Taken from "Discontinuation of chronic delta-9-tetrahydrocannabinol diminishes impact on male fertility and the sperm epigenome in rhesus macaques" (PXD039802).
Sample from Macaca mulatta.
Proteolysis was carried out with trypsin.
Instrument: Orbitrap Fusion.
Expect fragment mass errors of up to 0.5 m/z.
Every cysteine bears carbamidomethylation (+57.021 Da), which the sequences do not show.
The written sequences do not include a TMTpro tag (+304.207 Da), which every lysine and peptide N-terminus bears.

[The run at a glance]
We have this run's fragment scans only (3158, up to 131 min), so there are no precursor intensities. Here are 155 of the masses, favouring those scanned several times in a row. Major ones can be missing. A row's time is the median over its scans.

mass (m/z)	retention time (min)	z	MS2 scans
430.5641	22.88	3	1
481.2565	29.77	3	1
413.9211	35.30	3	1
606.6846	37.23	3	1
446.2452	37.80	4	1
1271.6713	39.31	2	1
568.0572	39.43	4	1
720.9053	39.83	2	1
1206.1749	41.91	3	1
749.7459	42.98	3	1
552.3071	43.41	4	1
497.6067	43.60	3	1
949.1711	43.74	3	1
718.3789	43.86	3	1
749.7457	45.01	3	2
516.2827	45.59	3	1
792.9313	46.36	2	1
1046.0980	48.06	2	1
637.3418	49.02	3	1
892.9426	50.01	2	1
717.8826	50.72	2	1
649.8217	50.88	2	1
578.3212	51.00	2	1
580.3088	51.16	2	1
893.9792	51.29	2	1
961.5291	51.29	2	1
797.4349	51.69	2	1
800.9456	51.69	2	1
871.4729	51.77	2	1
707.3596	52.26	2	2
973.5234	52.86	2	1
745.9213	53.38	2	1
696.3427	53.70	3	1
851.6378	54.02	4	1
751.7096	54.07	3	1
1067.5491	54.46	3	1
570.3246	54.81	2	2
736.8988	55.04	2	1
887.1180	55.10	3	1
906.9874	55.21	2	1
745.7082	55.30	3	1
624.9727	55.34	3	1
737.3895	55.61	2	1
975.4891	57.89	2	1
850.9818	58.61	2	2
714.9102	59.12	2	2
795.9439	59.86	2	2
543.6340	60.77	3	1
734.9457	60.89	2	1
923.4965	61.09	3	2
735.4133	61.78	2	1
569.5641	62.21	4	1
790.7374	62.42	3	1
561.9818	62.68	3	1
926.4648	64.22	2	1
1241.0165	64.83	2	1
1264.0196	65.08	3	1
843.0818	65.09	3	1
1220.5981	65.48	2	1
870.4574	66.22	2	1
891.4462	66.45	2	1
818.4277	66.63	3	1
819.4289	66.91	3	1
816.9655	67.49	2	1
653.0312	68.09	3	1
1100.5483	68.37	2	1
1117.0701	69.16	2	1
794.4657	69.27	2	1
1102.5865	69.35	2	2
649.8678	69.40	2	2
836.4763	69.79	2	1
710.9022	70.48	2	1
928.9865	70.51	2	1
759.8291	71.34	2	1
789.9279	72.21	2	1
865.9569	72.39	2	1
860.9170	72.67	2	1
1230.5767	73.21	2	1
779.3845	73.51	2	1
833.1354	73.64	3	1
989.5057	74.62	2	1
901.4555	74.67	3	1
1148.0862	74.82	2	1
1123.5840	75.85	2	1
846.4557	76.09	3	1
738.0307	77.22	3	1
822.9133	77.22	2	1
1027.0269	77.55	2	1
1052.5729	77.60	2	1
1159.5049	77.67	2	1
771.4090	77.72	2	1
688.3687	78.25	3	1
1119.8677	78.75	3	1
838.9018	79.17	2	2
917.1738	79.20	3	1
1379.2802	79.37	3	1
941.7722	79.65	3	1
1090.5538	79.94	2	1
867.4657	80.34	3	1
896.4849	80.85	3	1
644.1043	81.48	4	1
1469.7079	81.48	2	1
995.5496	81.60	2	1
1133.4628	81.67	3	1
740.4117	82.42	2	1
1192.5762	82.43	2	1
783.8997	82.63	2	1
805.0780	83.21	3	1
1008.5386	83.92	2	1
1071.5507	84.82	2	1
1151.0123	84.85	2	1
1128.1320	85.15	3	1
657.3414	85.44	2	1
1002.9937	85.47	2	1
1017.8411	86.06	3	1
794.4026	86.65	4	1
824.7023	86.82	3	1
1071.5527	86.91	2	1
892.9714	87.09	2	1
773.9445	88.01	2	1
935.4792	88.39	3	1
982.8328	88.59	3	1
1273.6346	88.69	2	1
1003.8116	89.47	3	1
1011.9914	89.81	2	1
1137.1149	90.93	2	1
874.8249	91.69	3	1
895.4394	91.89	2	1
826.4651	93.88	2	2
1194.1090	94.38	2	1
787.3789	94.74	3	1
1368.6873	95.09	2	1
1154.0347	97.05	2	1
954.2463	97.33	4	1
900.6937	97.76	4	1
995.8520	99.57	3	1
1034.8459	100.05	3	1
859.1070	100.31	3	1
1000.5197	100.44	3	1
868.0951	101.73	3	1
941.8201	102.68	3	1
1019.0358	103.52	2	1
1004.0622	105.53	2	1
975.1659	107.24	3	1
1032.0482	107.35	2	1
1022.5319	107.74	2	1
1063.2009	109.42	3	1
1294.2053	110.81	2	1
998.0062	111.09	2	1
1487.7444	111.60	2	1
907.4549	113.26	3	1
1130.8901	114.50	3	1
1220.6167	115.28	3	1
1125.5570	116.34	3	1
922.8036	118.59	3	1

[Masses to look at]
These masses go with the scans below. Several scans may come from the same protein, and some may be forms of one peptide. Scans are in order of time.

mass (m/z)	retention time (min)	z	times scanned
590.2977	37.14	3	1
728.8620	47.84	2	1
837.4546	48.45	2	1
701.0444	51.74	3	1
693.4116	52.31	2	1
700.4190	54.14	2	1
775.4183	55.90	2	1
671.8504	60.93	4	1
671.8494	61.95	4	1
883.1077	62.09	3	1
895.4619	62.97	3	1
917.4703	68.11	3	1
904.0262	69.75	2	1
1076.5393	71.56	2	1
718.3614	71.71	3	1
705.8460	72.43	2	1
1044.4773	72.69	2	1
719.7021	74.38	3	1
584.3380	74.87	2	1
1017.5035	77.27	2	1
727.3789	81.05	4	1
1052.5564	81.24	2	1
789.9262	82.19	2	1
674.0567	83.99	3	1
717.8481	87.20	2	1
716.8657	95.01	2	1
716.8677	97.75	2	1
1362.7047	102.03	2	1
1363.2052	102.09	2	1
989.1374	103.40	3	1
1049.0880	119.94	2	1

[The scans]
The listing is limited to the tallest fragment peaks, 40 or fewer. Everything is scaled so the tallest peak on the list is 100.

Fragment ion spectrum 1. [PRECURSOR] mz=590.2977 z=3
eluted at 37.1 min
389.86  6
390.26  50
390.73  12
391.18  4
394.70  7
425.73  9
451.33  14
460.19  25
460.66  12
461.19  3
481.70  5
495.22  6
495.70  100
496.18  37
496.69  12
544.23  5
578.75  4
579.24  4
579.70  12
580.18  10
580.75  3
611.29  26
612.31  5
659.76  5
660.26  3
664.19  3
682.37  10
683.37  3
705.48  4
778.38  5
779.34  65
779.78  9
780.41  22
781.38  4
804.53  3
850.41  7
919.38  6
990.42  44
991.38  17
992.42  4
Annotation: 451.33 -> y1, 611.29 -> y2, 682.37 -> y3, 779.34 -> y4, 390.26 -> y4++, 850.41 -> y5, 425.73 -> y5++, 664.19 -> y9++, 394.70 -> b4++, 919.38 -> b5, 460.19 -> b5++, 990.42 -> b6, 495.70 -> b6++, 544.23 -> b7++, 579.70 -> b8++, 659.76 -> b9++, 612.31 -> y2 isotope, 683.37 -> y3 isotope, 991.38 -> b6 isotope
Sequences that fit: {"HCGEMAPACK": "confident, 99%"}

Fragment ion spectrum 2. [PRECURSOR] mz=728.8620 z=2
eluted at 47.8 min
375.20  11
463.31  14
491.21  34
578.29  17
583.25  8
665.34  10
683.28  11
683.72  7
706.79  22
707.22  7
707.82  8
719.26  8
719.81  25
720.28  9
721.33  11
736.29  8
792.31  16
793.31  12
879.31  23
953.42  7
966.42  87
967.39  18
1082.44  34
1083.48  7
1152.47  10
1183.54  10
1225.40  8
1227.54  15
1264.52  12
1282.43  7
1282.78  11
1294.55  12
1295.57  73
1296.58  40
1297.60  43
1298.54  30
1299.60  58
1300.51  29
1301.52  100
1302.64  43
Annotation: 375.20 -> y3, 721.33 -> y6, 792.31 -> y7, 879.31 -> y8, 966.42 -> y9, 491.21 -> b1, 578.29 -> b2, 665.34 -> b3, 736.29 -> b4, 953.42 -> b6, 1082.44 -> b7, 1183.54 -> b8, 1282.43 -> b9, 1264.52 -> b9-H2O, 463.31 -> a1, 719.81 -> precursor-H2O++, 967.39 -> y9 isotope, 1083.48 -> b7 isotope
Sequences that fit: {"WSSAGCETVR": "confident, 99%"}

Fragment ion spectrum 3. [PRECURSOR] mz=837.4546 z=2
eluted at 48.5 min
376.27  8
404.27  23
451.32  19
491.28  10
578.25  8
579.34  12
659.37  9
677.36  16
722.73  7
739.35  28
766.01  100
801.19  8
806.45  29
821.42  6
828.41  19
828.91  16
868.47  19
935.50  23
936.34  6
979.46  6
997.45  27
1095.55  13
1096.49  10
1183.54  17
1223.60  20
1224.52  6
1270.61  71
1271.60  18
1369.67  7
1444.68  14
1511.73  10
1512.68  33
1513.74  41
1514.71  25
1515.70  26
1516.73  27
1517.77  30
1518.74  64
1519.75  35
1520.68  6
Annotation: 451.32 -> y1, 579.34 -> y2, 739.35 -> y3, 868.47 -> y4, 997.45 -> y5, 1183.54 -> y7, 1270.61 -> y8, 404.27 -> b1, 491.28 -> b2, 578.25 -> b3, 677.36 -> b4, 806.45 -> b5, 935.50 -> b6, 1095.55 -> b7, 1223.60 -> b8, 979.46 -> y5-H2O, 659.37 -> b4-H2O, 376.27 -> a1, 828.41 -> precursor-H2O++, 936.34 -> b6 isotope, 1224.52 -> b8 isotope, 1271.60 -> y8 isotope
Sequences that fit: {"VSSVEECQK": "confident, 99%"}

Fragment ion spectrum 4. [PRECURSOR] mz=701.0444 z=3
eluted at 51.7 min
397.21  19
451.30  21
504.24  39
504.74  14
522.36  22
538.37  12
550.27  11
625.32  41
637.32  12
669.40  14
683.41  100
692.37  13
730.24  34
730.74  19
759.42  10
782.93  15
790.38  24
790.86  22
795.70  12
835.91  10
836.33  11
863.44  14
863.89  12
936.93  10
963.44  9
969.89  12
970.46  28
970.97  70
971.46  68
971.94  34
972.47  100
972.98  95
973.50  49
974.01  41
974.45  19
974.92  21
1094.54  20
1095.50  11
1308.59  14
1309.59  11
Annotation: 451.30 -> y1, 522.36 -> y2, 637.32 -> y3, 397.21 -> y4++, 863.44 -> y13++, 550.27 -> b3, 1094.54 -> b8, 1308.59 -> b10, 790.38 -> b12++, 504.24 -> y6++ or y2-H2O, 1095.50 -> b8 isotope, 1309.59 -> b10 isotope
Sequences that fit: {"ASSPQGFDVDRDAK": "probable, 90%"}

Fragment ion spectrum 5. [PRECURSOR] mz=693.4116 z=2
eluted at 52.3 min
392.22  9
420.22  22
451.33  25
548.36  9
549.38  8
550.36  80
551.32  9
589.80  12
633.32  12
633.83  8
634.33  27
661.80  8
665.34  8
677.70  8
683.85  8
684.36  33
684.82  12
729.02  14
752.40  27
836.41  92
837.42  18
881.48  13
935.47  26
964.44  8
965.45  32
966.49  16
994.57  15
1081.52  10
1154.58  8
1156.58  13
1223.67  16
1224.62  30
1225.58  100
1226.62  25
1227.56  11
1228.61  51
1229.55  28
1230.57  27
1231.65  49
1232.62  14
Annotation: 451.33 -> y1, 550.36 -> y2, 665.34 -> y3, 752.40 -> y4, 881.48 -> y5, 994.57 -> y6, 392.22 -> b1, 634.33 -> b3, 836.41 -> b5, 935.47 -> b6, 684.36 -> precursor-H2O++, 551.32 -> y2 isotope, 837.42 -> b5 isotope
Sequences that fit: {"SLESDVK": "confident, 99%"}

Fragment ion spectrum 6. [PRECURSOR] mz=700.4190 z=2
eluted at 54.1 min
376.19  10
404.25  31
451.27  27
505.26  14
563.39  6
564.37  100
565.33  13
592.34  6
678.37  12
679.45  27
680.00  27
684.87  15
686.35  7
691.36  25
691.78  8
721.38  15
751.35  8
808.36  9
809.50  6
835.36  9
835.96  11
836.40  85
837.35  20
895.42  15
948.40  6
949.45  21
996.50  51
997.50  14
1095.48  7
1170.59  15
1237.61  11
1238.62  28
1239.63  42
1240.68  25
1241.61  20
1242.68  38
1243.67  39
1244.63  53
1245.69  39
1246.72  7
Annotation: 451.27 -> y1, 679.45 -> y3, 808.36 -> y4, 895.42 -> y5, 996.50 -> y6, 404.25 -> b1, 505.26 -> b2, 592.34 -> b3, 721.38 -> b4, 836.40 -> b5, 949.45 -> b6, 376.19 -> a1, 564.37 -> y2 or a3, 691.36 -> precursor-H2O++, 809.50 -> y4 isotope, 837.35 -> b5 isotope, 997.50 -> y6 isotope
Sequences that fit: {"VTSEDLK": "confident, 99%"}

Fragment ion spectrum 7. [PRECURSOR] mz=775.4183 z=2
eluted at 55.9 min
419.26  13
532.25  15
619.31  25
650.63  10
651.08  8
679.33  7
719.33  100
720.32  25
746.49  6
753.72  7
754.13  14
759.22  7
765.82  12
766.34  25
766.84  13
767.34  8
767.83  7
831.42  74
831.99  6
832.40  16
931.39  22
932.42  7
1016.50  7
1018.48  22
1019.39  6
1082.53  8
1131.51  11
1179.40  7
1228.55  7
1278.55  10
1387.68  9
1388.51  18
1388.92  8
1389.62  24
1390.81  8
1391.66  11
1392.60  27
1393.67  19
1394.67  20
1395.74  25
Annotation: 719.33 -> y6, 931.39 -> y8, 1018.48 -> y9, 1131.51 -> y10, 419.26 -> b1, 532.25 -> b2, 619.31 -> b3, 831.42 -> b5, 1016.50 -> b7, 1179.40 -> b8, 1278.55 -> b9, 766.34 -> precursor-H2O++, 720.32 -> y6 isotope, 932.42 -> y8 isotope, 1019.39 -> y9 isotope
Sequences that fit: {"NLSPDGQYVPR": "confident, 99%"}

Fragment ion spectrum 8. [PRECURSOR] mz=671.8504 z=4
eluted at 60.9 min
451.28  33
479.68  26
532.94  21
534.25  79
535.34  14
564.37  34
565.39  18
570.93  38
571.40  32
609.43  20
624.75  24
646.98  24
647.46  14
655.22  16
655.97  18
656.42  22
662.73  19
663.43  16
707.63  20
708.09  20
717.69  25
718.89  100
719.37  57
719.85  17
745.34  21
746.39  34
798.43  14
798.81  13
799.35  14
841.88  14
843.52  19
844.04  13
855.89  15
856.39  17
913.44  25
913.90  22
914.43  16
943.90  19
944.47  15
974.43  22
Annotation: 451.28 -> y1, 564.37 -> y2, 798.43 -> y4, 718.89 -> y9++, 798.81 -> y10++, 856.39 -> y11++, 570.93 -> y11+++, 913.44 -> y12++, 534.25 -> b2, 746.39 -> b4, 974.43 -> b6, 624.75 -> b8++, 943.90 -> b13++, 535.34 -> b2 isotope
Sequences that fit: {"TQPN(deam)LDNCPFHEQPHLK": "possible, 50%", "TQ(deam)PNLDNCPFHEQPHLK": "unlikely, 25%", "TQPNLDN(deam)CPFHEQPHLK": "unlikely, 10%", "TQPNLDNCPFHEQ(deam)PHLK": "unlikely, 5%"}
The site of the modification is ambiguous.

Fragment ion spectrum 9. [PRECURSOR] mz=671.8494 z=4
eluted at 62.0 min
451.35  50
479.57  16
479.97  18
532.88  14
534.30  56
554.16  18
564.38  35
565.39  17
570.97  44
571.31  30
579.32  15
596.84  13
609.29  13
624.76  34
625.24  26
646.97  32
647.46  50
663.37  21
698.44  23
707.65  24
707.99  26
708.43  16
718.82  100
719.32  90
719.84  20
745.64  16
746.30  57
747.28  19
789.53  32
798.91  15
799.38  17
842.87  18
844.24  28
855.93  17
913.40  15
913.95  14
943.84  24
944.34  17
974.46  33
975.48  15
Annotation: 451.35 -> y1, 564.38 -> y2, 596.84 -> y7++, 718.82 -> y9++, 799.38 -> y10++, 855.93 -> y11++, 570.97 -> y11+++, 913.40 -> y12++, 646.97 -> y13+++, 534.30 -> b2, 746.30 -> b4, 974.46 -> b6, 624.76 -> b8++, 943.84 -> b13++, 707.99 -> b15+++, 565.39 -> y2 isotope, 747.28 -> b4 isotope, 975.48 -> b6 isotope
Sequences that fit: {"TQPN(deam)LDNCPFHEQPHLK": "probable, 85%", "TQ(deam)PNLDNCPFHEQPHLK": "unlikely, 10%"}
The site of the modification is ambiguous.

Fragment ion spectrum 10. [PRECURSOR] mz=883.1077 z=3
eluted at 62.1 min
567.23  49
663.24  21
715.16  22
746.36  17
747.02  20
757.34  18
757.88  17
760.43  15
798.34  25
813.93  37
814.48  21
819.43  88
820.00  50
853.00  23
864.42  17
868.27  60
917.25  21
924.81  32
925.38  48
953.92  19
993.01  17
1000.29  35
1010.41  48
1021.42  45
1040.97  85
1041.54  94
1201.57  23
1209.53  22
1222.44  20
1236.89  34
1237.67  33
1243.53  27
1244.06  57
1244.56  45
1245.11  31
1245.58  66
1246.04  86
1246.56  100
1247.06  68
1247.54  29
Annotation: 663.24 -> y5, 1021.42 -> y8, 819.43 -> y11++, 925.38 -> y13++, 1040.97 -> y15++, 567.23 -> b2, 798.34 -> b4, 1010.41 -> b6, 757.34 -> b8++, 813.93 -> b9++, 864.42 -> b10++, 993.01 -> b12++, 1201.57 -> b15++, 1236.89 -> b16++
Sequences that fit: {"FDCAPDKAITQEQCEAR": "confident, 99%"}

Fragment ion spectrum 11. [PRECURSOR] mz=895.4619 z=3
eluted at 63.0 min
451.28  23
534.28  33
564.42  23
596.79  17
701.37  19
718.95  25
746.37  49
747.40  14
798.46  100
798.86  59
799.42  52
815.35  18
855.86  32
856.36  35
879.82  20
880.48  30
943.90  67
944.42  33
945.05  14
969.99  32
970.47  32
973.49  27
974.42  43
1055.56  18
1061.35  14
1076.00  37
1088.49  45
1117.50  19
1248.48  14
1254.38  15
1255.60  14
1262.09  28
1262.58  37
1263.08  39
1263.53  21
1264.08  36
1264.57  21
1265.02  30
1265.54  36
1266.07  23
The same neutral mass as scan 9, at another charge. Recurring here: scan 9's b4, b6, b13++, y1, y2, y7++, y9++ and y11++.
Annotation: 451.28 -> y1, 564.42 -> y2, 701.37 -> y3, 798.46 -> y4, 1055.56 -> y6, 596.79 -> y7++, 718.95 -> y9++, 798.86 -> y10++, 856.36 -> y11++, 969.99 -> y13++, 1076.00 -> y15++, 534.28 -> b2, 746.37 -> b4, 974.42 -> b6, 1088.49 -> b7, 1248.48 -> b8, 815.35 -> b11++, 879.82 -> b12++, 943.90 -> b13++, 1061.35 -> b15++, 1117.50 -> b16++, 747.40 -> b4 isotope
Sequences that fit: {"TQPN(deam)LDNCPFHEQPHLK": "possible, 60%", "TQPNLDN(deam)CPFHEQPHLK": "unlikely, 35%"}
The site of the modification is ambiguous.

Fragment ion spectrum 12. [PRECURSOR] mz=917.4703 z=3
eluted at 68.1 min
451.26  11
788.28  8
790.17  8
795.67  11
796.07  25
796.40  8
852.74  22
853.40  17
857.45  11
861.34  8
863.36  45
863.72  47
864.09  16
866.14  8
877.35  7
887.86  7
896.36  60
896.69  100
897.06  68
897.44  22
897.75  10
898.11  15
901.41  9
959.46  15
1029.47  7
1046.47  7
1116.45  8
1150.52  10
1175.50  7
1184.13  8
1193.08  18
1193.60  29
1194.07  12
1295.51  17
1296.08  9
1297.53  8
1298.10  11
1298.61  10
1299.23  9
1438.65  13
Annotation: 451.26 -> y1, 1046.47 -> y6, 1175.50 -> y7, 896.69 -> y12++, 1116.45 -> y16++, 959.46 -> b6, 1438.65 -> b10, 788.28 -> b11++, 852.74 -> b12++, 1150.52 -> b17++, 901.41 -> y5-NH3, 1029.47 -> y6-NH3
Sequences that fit: {"SQPNLDTCAFHEQPELQK": "probable, 90%"}

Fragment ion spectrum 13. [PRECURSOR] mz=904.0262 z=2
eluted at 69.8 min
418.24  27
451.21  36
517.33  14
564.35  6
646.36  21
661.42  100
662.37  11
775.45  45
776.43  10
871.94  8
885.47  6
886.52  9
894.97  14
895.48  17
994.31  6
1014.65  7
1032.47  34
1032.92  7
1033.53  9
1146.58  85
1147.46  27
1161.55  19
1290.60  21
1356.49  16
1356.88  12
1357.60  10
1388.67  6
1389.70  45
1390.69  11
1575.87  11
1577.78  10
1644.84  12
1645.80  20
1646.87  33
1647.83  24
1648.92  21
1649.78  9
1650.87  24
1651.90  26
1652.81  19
Annotation: 451.21 -> y1, 564.35 -> y2, 661.42 -> y3, 1161.55 -> y7, 1290.60 -> y8, 1389.70 -> y9, 418.24 -> b1, 517.33 -> b2, 646.36 -> b3, 1146.58 -> b7, 885.47 -> y5-H2O, 775.45 -> y4 or b4, 886.52 -> y5-NH3 or b5-H2O, 1032.47 -> y6 or b6, 894.97 -> precursor-H2O++, 662.37 -> y3 isotope, 1147.46 -> b7 isotope, 1390.69 -> y9 isotope
Sequences that fit: {"IVEEEQNPLK": "confident, 99%"}

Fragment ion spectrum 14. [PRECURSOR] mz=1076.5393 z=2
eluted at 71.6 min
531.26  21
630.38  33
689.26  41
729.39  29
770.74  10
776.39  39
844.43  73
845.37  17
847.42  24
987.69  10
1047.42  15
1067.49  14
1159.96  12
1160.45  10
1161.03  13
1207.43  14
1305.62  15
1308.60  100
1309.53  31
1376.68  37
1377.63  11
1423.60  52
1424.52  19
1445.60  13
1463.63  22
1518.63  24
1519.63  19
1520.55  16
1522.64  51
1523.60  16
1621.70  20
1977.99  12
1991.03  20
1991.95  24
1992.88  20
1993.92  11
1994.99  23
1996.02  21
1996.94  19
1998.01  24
Annotation: 689.26 -> y6, 776.39 -> y7, 847.42 -> y8, 1047.42 -> y10, 1207.43 -> y11, 1308.60 -> y12, 1423.60 -> y13, 1522.64 -> y14, 1621.70 -> y15, 531.26 -> b2, 630.38 -> b3, 729.39 -> b4, 844.43 -> b5, 1305.62 -> b9, 1376.68 -> b10, 1463.63 -> b11, 1977.99 -> b16, 1445.60 -> b11-H2O, 1067.49 -> precursor-H2O++, 845.37 -> b5 isotope, 1309.53 -> y12 isotope, 1377.63 -> b10 isotope, 1424.52 -> y13 isotope, 1523.60 -> y14 isotope
Sequences that fit: {"PEVVDTCSLASPASVCR": "confident, 99%"}

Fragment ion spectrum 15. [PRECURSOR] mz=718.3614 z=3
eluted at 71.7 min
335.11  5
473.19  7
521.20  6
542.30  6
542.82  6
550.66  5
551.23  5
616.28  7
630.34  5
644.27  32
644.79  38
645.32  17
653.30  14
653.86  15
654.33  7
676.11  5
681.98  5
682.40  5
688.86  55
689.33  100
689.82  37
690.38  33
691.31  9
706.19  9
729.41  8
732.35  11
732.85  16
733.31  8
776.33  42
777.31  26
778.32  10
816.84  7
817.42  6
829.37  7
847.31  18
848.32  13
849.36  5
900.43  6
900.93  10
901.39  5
Annotation: 335.11 -> y2, 521.20 -> y4, 689.33 -> y6, 776.33 -> y7, 847.31 -> y8, 630.34 -> b3, 729.41 -> b4, 653.30 -> b9++, 688.86 -> b10++, 732.85 -> b11++, 829.37 -> y8-H2O, 644.27 -> b9-H2O++, 900.43 -> b15-H2O++, 777.31 -> y7 isotope
Sequences that fit: {"PEVVDTCSLASPASVCR as its M+1 isotope": "confident, 99%"}

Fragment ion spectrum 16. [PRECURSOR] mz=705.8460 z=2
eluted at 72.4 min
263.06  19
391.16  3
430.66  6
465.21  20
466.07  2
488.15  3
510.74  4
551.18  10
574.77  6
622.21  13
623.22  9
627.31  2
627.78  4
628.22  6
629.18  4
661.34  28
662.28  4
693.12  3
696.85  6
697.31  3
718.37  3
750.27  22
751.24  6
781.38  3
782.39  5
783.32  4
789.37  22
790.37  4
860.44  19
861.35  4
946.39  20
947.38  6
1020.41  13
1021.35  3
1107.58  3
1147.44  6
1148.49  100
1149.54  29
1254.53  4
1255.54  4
Annotation: 263.06 -> y2, 391.16 -> y3, 551.18 -> y4, 622.21 -> y5, 693.12 -> y6, 750.27 -> y7, 946.39 -> y9, 465.21 -> b1, 661.34 -> b3, 718.37 -> b4, 789.37 -> b5, 860.44 -> b6, 1020.41 -> b7, 1148.49 -> b8, 696.85 -> precursor-H2O++, 466.07 -> b1 isotope, 662.28 -> b3 isotope, 751.24 -> y7 isotope, 790.37 -> b5 isotope, 861.35 -> b6 isotope, 947.38 -> y9 isotope, 1021.35 -> b7 isotope, 1149.54 -> b8 isotope
Sequences that fit: {"CPVGAACQPF": "confident, 99%"}

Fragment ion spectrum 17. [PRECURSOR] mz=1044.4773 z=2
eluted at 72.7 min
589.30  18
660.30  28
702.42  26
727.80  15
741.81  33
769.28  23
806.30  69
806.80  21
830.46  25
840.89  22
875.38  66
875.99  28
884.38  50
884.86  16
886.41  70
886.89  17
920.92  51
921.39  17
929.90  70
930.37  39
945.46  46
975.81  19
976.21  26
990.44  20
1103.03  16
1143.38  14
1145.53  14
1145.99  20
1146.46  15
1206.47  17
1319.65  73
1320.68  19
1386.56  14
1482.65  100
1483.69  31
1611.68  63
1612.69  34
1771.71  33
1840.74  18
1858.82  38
Annotation: 769.28 -> y6, 1143.38 -> y9, 1386.56 -> y11, 589.30 -> b2, 702.42 -> b3, 830.46 -> b4, 945.46 -> b5, 1206.47 -> b7, 1319.65 -> b8, 660.30 -> b8++, 1482.65 -> b9, 741.81 -> b9++, 1611.68 -> b10, 806.30 -> b10++, 1771.71 -> b11, 886.41 -> b11++, 1858.82 -> b12, 929.90 -> b12++, 1840.74 -> b12-H2O, 1320.68 -> b8 isotope, 1483.69 -> b9 isotope, 1612.69 -> b10 isotope
Sequences that fit: {"HFIQDTCLYECSPN": "confident, 99%"}

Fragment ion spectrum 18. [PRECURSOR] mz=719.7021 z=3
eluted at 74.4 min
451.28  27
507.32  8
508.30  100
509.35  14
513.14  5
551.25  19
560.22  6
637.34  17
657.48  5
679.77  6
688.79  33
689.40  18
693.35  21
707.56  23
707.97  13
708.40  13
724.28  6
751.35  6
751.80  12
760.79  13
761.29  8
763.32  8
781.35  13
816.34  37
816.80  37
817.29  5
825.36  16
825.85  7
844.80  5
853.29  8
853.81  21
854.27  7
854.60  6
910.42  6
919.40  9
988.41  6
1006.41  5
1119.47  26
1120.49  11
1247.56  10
Annotation: 451.28 -> y1, 508.30 -> y2, 637.34 -> y3, 781.35 -> y5, 910.42 -> y6, 693.35 -> b3, 919.40 -> b5, 1006.41 -> b6, 1119.47 -> b7, 1247.56 -> b8, 688.79 -> b9++, 760.79 -> b11++, 825.36 -> b12++, 853.81 -> b13++, 763.32 -> y5-H2O, 988.41 -> b6-H2O, 551.25 -> b7-H2O++, 679.77 -> b9-H2O++, 751.80 -> b11-H2O++, 816.34 -> b12-H2O++, 844.80 -> b13-H2O++, 509.35 -> y2 isotope, 1120.49 -> b7 isotope
Sequences that fit: {"SWDPESLQEGSEGK": "confident, 99%"}

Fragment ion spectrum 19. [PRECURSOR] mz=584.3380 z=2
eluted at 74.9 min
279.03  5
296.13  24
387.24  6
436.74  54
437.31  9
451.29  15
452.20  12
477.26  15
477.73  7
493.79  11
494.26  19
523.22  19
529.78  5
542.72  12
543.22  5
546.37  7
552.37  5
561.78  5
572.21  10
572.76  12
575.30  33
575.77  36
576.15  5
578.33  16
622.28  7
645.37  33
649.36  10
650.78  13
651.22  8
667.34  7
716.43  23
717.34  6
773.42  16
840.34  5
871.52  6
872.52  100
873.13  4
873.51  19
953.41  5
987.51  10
Annotation: 296.13 -> y2, 452.20 -> y4, 523.22 -> y5, 622.28 -> y6, 546.37 -> b2, 645.37 -> b3, 716.43 -> b4, 773.42 -> b5, 872.52 -> b6, 279.03 -> y2-NH3, 575.77 -> precursor-H2O++
Sequences that fit: {"QIVAGVNY": "confident, 99%"}

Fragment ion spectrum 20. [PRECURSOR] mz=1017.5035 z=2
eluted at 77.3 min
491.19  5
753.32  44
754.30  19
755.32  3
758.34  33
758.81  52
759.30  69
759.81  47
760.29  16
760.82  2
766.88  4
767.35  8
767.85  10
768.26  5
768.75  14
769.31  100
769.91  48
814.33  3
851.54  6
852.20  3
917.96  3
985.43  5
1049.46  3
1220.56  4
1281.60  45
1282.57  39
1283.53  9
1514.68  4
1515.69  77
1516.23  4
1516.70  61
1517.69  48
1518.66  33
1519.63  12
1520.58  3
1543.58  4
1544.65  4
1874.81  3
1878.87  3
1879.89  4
Annotation: 814.33 -> y7, 985.43 -> y9, 1281.60 -> y12, 491.19 -> b1, 753.32 -> b3, 1049.46 -> b6, 1220.56 -> b8, 754.30 -> b3 isotope, 1282.57 -> y12 isotope
Sequences that fit: {"WFDPAQGNPNEEVAR": "likely, 75%", "none of these": "unlikely, 25%"}

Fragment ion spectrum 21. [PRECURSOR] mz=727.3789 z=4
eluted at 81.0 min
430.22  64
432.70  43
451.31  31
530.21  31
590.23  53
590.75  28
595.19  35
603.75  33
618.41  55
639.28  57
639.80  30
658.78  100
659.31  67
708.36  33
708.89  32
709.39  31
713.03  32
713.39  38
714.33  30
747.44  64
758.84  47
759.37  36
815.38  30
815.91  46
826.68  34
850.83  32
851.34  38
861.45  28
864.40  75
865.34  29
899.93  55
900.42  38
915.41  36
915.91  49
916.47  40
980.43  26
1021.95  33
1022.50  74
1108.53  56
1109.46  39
Annotation: 430.22 -> y4, 864.40 -> y8, 1108.53 -> y10, 590.75 -> y11++, 658.78 -> y12++, 708.36 -> y13++, 758.84 -> y14++, 815.91 -> y15++, 851.34 -> y16++, 915.91 -> y17++, 980.43 -> y18++, 618.41 -> b3, 747.44 -> b4, 861.45 -> b5, 639.80 -> b9++, 899.93 -> b14++, 1022.50 -> b16++, 865.34 -> y8 isotope, 1109.46 -> y10 isotope
Sequences that fit: {"ISIENSEEALTVHAPFPEAHPASR": "confident, 99%"}

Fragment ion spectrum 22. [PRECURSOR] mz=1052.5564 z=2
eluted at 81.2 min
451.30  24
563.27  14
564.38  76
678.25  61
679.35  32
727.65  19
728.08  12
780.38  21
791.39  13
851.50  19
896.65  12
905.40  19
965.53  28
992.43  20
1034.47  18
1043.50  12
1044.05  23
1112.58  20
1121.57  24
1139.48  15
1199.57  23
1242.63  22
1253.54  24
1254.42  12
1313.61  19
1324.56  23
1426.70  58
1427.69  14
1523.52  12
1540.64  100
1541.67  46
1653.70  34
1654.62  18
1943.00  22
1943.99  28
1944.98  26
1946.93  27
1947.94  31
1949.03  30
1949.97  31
Annotation: 451.30 -> y1, 564.38 -> y2, 780.38 -> y4, 851.50 -> y5, 965.53 -> y6, 1112.58 -> y7, 1199.57 -> y8, 1313.61 -> y9, 1426.70 -> y10, 563.27 -> b2, 678.25 -> b3, 791.39 -> b4, 905.40 -> b5, 992.43 -> b6, 1139.48 -> b7, 1253.54 -> b8, 1324.56 -> b9, 1540.64 -> b11, 1653.70 -> b12, 1121.57 -> b7-H2O, 1523.52 -> b11-NH3, 1043.50 -> precursor-H2O++, 1254.42 -> b8 isotope, 1427.69 -> y10 isotope, 1654.62 -> b12 isotope
Sequences that fit: {"EEDLNSFNATDLK": "confident, 99%"}

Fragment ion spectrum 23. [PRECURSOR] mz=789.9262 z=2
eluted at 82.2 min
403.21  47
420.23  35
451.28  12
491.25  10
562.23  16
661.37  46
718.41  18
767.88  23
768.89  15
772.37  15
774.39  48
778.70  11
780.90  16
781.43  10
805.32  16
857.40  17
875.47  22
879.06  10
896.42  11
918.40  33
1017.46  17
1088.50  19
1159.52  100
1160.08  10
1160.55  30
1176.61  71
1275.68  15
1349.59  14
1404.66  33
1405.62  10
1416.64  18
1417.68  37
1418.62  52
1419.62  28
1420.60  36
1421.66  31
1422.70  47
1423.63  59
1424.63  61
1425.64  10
Annotation: 403.21 -> y3, 805.32 -> y6, 918.40 -> y7, 1017.46 -> y8, 1088.50 -> y9, 1159.52 -> y10, 420.23 -> b1, 491.25 -> b2, 562.23 -> b3, 661.37 -> b4, 774.39 -> b5, 875.47 -> b6, 1176.61 -> b8, 1275.68 -> b9, 1404.66 -> b10, 857.40 -> b6-H2O, 780.90 -> precursor-H2O++, 1405.62 -> b10 isotope
Sequences that fit: {"DAAVLTWDVER": "confident, 99%"}

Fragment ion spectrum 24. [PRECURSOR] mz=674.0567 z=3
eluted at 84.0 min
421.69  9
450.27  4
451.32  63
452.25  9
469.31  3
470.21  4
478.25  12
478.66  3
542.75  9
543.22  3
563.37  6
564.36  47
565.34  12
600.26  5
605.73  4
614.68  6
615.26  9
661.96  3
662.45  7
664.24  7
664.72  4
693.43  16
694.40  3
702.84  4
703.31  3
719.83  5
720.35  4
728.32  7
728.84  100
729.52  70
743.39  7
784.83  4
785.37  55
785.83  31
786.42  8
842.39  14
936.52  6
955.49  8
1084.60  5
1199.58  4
Annotation: 451.32 -> y1, 564.36 -> y2, 693.43 -> y3, 936.52 -> y5, 703.31 -> y9++, 615.26 -> b4, 743.39 -> b5, 842.39 -> b6, 421.69 -> b6++, 955.49 -> b7, 478.25 -> b7++, 1084.60 -> b8, 542.75 -> b8++, 1199.58 -> b9, 600.26 -> b9++, 664.24 -> b10++, 728.84 -> b11++, 785.37 -> b12++, 719.83 -> b11-H2O++, 452.25 -> y1 isotope, 565.34 -> y2 isotope
Sequences that fit: {"GGPVQVLEDQELK": "confident, 99%"}

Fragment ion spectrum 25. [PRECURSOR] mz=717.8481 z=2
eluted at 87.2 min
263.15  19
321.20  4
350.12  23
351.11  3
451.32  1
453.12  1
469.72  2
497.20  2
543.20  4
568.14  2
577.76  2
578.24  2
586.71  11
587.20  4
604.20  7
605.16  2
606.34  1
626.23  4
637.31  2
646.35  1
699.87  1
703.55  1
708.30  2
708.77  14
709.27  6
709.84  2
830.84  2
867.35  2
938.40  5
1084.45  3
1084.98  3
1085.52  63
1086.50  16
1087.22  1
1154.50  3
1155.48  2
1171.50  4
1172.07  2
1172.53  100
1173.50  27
Annotation: 263.15 -> y2, 350.12 -> y3, 497.20 -> y4, 867.35 -> b5, 938.40 -> b6, 1085.52 -> b7, 1172.53 -> b8, 1154.50 -> b8-H2O, 708.77 -> precursor-H2O++, 351.11 -> y3 isotope, 1086.50 -> b7 isotope, 1173.50 -> b8 isotope
Sequences that fit: {"AETNM(ox)AFSPF": "confident, 99%"}

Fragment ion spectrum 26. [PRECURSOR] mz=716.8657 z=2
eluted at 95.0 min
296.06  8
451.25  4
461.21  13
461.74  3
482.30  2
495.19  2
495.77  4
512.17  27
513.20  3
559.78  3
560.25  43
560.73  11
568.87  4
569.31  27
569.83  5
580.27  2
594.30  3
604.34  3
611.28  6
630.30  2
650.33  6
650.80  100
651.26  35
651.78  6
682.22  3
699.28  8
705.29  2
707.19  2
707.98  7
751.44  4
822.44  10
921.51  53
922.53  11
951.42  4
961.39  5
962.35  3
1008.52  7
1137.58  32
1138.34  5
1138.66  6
Annotation: 296.06 -> y2, 512.17 -> y4, 611.28 -> y5, 682.22 -> y6, 604.34 -> b3, 751.44 -> b4, 822.44 -> b5, 921.51 -> b6, 1008.52 -> b7, 1137.58 -> b8, 495.19 -> y4-NH3, 594.30 -> y5-NH3, 461.21 -> a2, 707.98 -> precursor-H2O++, 513.20 -> y4 isotope, 922.53 -> b6 isotope
Sequences that fit: {"ALDFAVSEYN": "confident, 99%"}

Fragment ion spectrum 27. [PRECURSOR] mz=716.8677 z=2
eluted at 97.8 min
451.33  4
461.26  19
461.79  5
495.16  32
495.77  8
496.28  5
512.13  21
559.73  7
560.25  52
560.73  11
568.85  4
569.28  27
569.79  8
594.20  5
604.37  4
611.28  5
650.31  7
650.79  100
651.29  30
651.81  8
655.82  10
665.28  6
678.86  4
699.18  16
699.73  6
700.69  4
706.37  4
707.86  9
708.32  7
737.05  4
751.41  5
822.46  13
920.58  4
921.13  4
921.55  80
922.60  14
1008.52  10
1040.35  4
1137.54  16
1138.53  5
Same precursor as scan 26, but 3 min later. The peaks in common include scan 26's b3, b4, b5, b6, b7, b8, y4 and y5.
Annotation: 512.13 -> y4, 611.28 -> y5, 604.37 -> b3, 751.41 -> b4, 822.46 -> b5, 921.55 -> b6, 1008.52 -> b7, 1137.54 -> b8, 495.16 -> y4-NH3, 594.20 -> y5-NH3, 665.28 -> y6-NH3, 1040.35 -> y9-NH3, 461.26 -> a2, 707.86 -> precursor-H2O++, 922.60 -> b6 isotope, 1138.53 -> b8 isotope
Sequences that fit: {"ALDFAVSEYN": "confident, 99%"}

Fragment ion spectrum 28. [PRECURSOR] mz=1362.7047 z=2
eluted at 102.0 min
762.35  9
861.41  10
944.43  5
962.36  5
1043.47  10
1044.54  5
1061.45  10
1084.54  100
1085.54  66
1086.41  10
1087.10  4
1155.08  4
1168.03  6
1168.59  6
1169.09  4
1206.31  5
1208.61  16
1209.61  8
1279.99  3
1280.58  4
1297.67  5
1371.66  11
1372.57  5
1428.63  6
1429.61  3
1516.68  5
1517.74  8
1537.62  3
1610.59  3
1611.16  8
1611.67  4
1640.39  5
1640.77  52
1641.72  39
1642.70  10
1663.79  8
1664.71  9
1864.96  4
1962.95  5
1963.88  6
Annotation: 1084.54 -> y10, 1516.68 -> y14, 1663.79 -> y15, 1962.95 -> y18, 762.35 -> b5, 861.41 -> b6, 962.36 -> b7, 1061.45 -> b8, 1208.61 -> b9, 1371.66 -> b10, 1428.63 -> b11, 1640.77 -> b13, 944.43 -> b7-H2O, 1043.47 -> b8-H2O, 1085.54 -> y10 isotope, 1209.61 -> b9 isotope, 1372.57 -> b10 isotope, 1429.61 -> b11 isotope, 1641.72 -> b13 isotope, 1664.71 -> y15 isotope, 1963.88 -> y18 isotope
Sequences that fit: {"EAAADVTVFYGPDPPIITVSSDR": "probable, 90%"}

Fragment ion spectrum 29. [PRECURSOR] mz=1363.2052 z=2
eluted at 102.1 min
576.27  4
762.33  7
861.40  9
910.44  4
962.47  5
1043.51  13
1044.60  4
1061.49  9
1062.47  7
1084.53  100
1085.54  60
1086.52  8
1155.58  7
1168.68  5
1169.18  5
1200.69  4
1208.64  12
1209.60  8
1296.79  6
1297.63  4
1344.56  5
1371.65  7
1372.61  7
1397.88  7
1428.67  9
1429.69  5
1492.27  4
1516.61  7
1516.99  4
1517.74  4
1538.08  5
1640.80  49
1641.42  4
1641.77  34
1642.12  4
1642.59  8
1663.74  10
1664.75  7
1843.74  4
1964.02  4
Annotation: 1084.53 -> y10, 1516.61 -> y14, 1663.74 -> y15, 576.27 -> b3, 762.33 -> b5, 861.40 -> b6, 962.47 -> b7, 1061.49 -> b8, 1208.64 -> b9, 1371.65 -> b10, 1428.67 -> b11, 1640.80 -> b13, 1043.51 -> b8-H2O, 1044.60 -> b8-H2O isotope, 1062.47 -> b8 isotope, 1085.54 -> y10 isotope, 1209.60 -> b9 isotope, 1372.61 -> b10 isotope, 1429.69 -> b11 isotope, 1664.75 -> y15 isotope
Sequences that fit: {"EAAADVTVFYGPDPPIITVSSDR as its M+1 isotope": "probable, 90%"}

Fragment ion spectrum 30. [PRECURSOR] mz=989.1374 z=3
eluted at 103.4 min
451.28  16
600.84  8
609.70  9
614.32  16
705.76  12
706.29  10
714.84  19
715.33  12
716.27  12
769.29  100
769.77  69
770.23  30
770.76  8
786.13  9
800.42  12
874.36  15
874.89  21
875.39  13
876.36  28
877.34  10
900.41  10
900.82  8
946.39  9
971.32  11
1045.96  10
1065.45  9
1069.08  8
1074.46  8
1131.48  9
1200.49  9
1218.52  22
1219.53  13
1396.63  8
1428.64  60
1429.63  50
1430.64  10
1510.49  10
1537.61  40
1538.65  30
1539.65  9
Annotation: 1065.45 -> y9, 1537.61 -> y13, 769.29 -> y13++, 874.89 -> y15++, 946.39 -> y17++, 1045.96 -> y19++, 716.27 -> b3, 876.36 -> b4, 1074.46 -> b6, 1131.48 -> b7, 1218.52 -> b8, 609.70 -> b8++, 1428.64 -> b10, 714.84 -> b10++, 1396.63 -> b22++, 1200.49 -> b8-H2O, 877.34 -> b4 isotope, 1219.53 -> b8 isotope, 1429.63 -> b10 isotope, 1538.65 -> y13 isotope
Sequences that fit: {"YTFCPTGSPIPVM(ox)EGDDDIEVFR": "probable, 90%"}

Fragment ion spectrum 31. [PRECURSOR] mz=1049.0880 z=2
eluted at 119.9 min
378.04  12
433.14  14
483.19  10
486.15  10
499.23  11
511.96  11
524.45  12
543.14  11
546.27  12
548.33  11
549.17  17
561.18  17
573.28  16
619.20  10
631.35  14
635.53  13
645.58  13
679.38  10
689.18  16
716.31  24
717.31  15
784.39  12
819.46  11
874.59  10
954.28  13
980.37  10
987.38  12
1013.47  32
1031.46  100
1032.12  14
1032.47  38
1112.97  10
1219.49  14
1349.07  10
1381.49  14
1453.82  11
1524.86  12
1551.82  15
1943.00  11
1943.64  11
Relative to scan 19, this peptide measures about 929.50 Da heavier. Recurring here: scan 19's b2, b3 and b4. Moved by the same mass: that scan's y4 to 1381.49 (y12 here), y6 to 1551.82 (y14 here).
Annotation: 573.28 -> y5, 1381.49 -> y12, 1551.82 -> y14, 433.14 -> b1, 546.27 -> b2, 645.58 -> b3, 716.31 -> b4, 1524.86 -> b11, 784.39 -> y7-NH3, 717.31 -> b4 isotope
Sequences that fit: {"QIVAGVNYFLDVELGR": "probable, 90%"}

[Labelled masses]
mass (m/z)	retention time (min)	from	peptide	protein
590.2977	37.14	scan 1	HCGEMAPACK	FOLR1
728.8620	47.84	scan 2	WSSAGCETVR	ADGRG1
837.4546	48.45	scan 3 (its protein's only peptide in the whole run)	VSSVEECQK	KLKB1 (rests on one peptide)
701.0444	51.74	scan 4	ASSPQGFDVDRDAK	ANXA13
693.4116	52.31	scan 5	SLESDVK	ANXA13
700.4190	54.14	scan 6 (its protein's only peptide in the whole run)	VTSEDLK	IL1RAP (rests on one peptide)
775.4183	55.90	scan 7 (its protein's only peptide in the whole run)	NLSPDGQYVPR	AGR3 (rests on one peptide)
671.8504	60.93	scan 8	TQPN(deam)LDNCPFHEQPHLK (site uncertain)	CST3
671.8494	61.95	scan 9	TQPN(deam)LDNCPFHEQPHLK (site uncertain)	CST3
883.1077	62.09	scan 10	FDCAPDKAITQEQCEAR	GAA
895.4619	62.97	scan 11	TQPN(deam)LDNCPFHEQPHLK (site uncertain)	CST3
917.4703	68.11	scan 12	SQPNLDTCAFHEQPELQK	a variant or close relative of CST3
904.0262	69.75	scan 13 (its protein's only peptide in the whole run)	IVEEEQNPLK	AKAP14 (rests on one peptide)
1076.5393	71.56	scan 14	PEVVDTCSLASPASVCR	LTA4H
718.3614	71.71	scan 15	PEVVDTCSLASPASVCR as its M+1 isotope	LTA4H
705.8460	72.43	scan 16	CPVGAACQPF	FOLR1
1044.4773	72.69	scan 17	HFIQDTCLYECSPN	FOLR1
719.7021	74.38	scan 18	SWDPESLQEGSEGK	SERPING1
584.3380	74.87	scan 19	QIVAGVNY	CST3
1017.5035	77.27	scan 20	WFDPAQGNPNEEVAR (uncertain)	FOLR1, if the peptide is right
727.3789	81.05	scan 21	ISIENSEEALTVHAPFPEAHPASR	ADGRG1
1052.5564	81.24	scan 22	EEDLNSFNATDLK	LTA4H
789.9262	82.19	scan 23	DAAVLTWDVER	VSIG10L
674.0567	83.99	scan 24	GGPVQVLEDQELK	SELENBP1
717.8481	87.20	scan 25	AETNM(ox)AFSPF	SERPING1
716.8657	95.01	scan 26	ALDFAVSEYN	CST3
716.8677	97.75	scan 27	ALDFAVSEYN	CST3
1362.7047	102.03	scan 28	EAAADVTVFYGPDPPIITVSSDR	VSIG10L
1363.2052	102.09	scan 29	EAAADVTVFYGPDPPIITVSSDR as its M+1 isotope	VSIG10L
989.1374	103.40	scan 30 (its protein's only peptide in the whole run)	YTFCPTGSPIPVM(ox)EGDDDIEVFR	CLN5 (rests on one peptide)
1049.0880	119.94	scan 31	QIVAGVNYFLDVELGR	CST3

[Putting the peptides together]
- Scans 1, 16 and 17: 3 peptides of Folate receptor alpha (FOLR1, F7BP60). These scans cover residues 88-97, 99-112 and 169-178 of its 257 residues. Scan 20 may belong here too.
- Scans 2 and 21: 2 peptides of Adhesion G-protein coupled receptor G1 (ADGRG1, Q50DM8). These scans cover residues 56-79 and 361-370 of its 687 residues.
- Scans 4 and 5: 2 peptides of Annexin (ANXA13, A0A5F7ZE55). These scans cover residues 49-62 and 176-182 of its 357 residues.
- Scans 8, 9, 11, 12, 19, 26, 27 and 31: 5 peptides of Cystatin-C (CST3, O19092) or of its close relatives.
- Scans 14, 15 and 22: 2 peptides of Leukotriene A(4) hydrolase (LTA4H, I0FLC3). These scans cover residues 2-18 and 481-493 of its 611 residues.
- Scans 18 and 25: 2 peptides of Plasma protease C1 inhibitor (SERPING1, F7F4G6). These scans cover residues 158-171 and 290-299 of its 627 residues.
- Scans 23, 28 and 29: 2 peptides of V-set and immunoglobulin domain containing 10 like (VSIG10L, F7DFE6). These scans cover residues 452-474 and 747-757 of its 999 residues.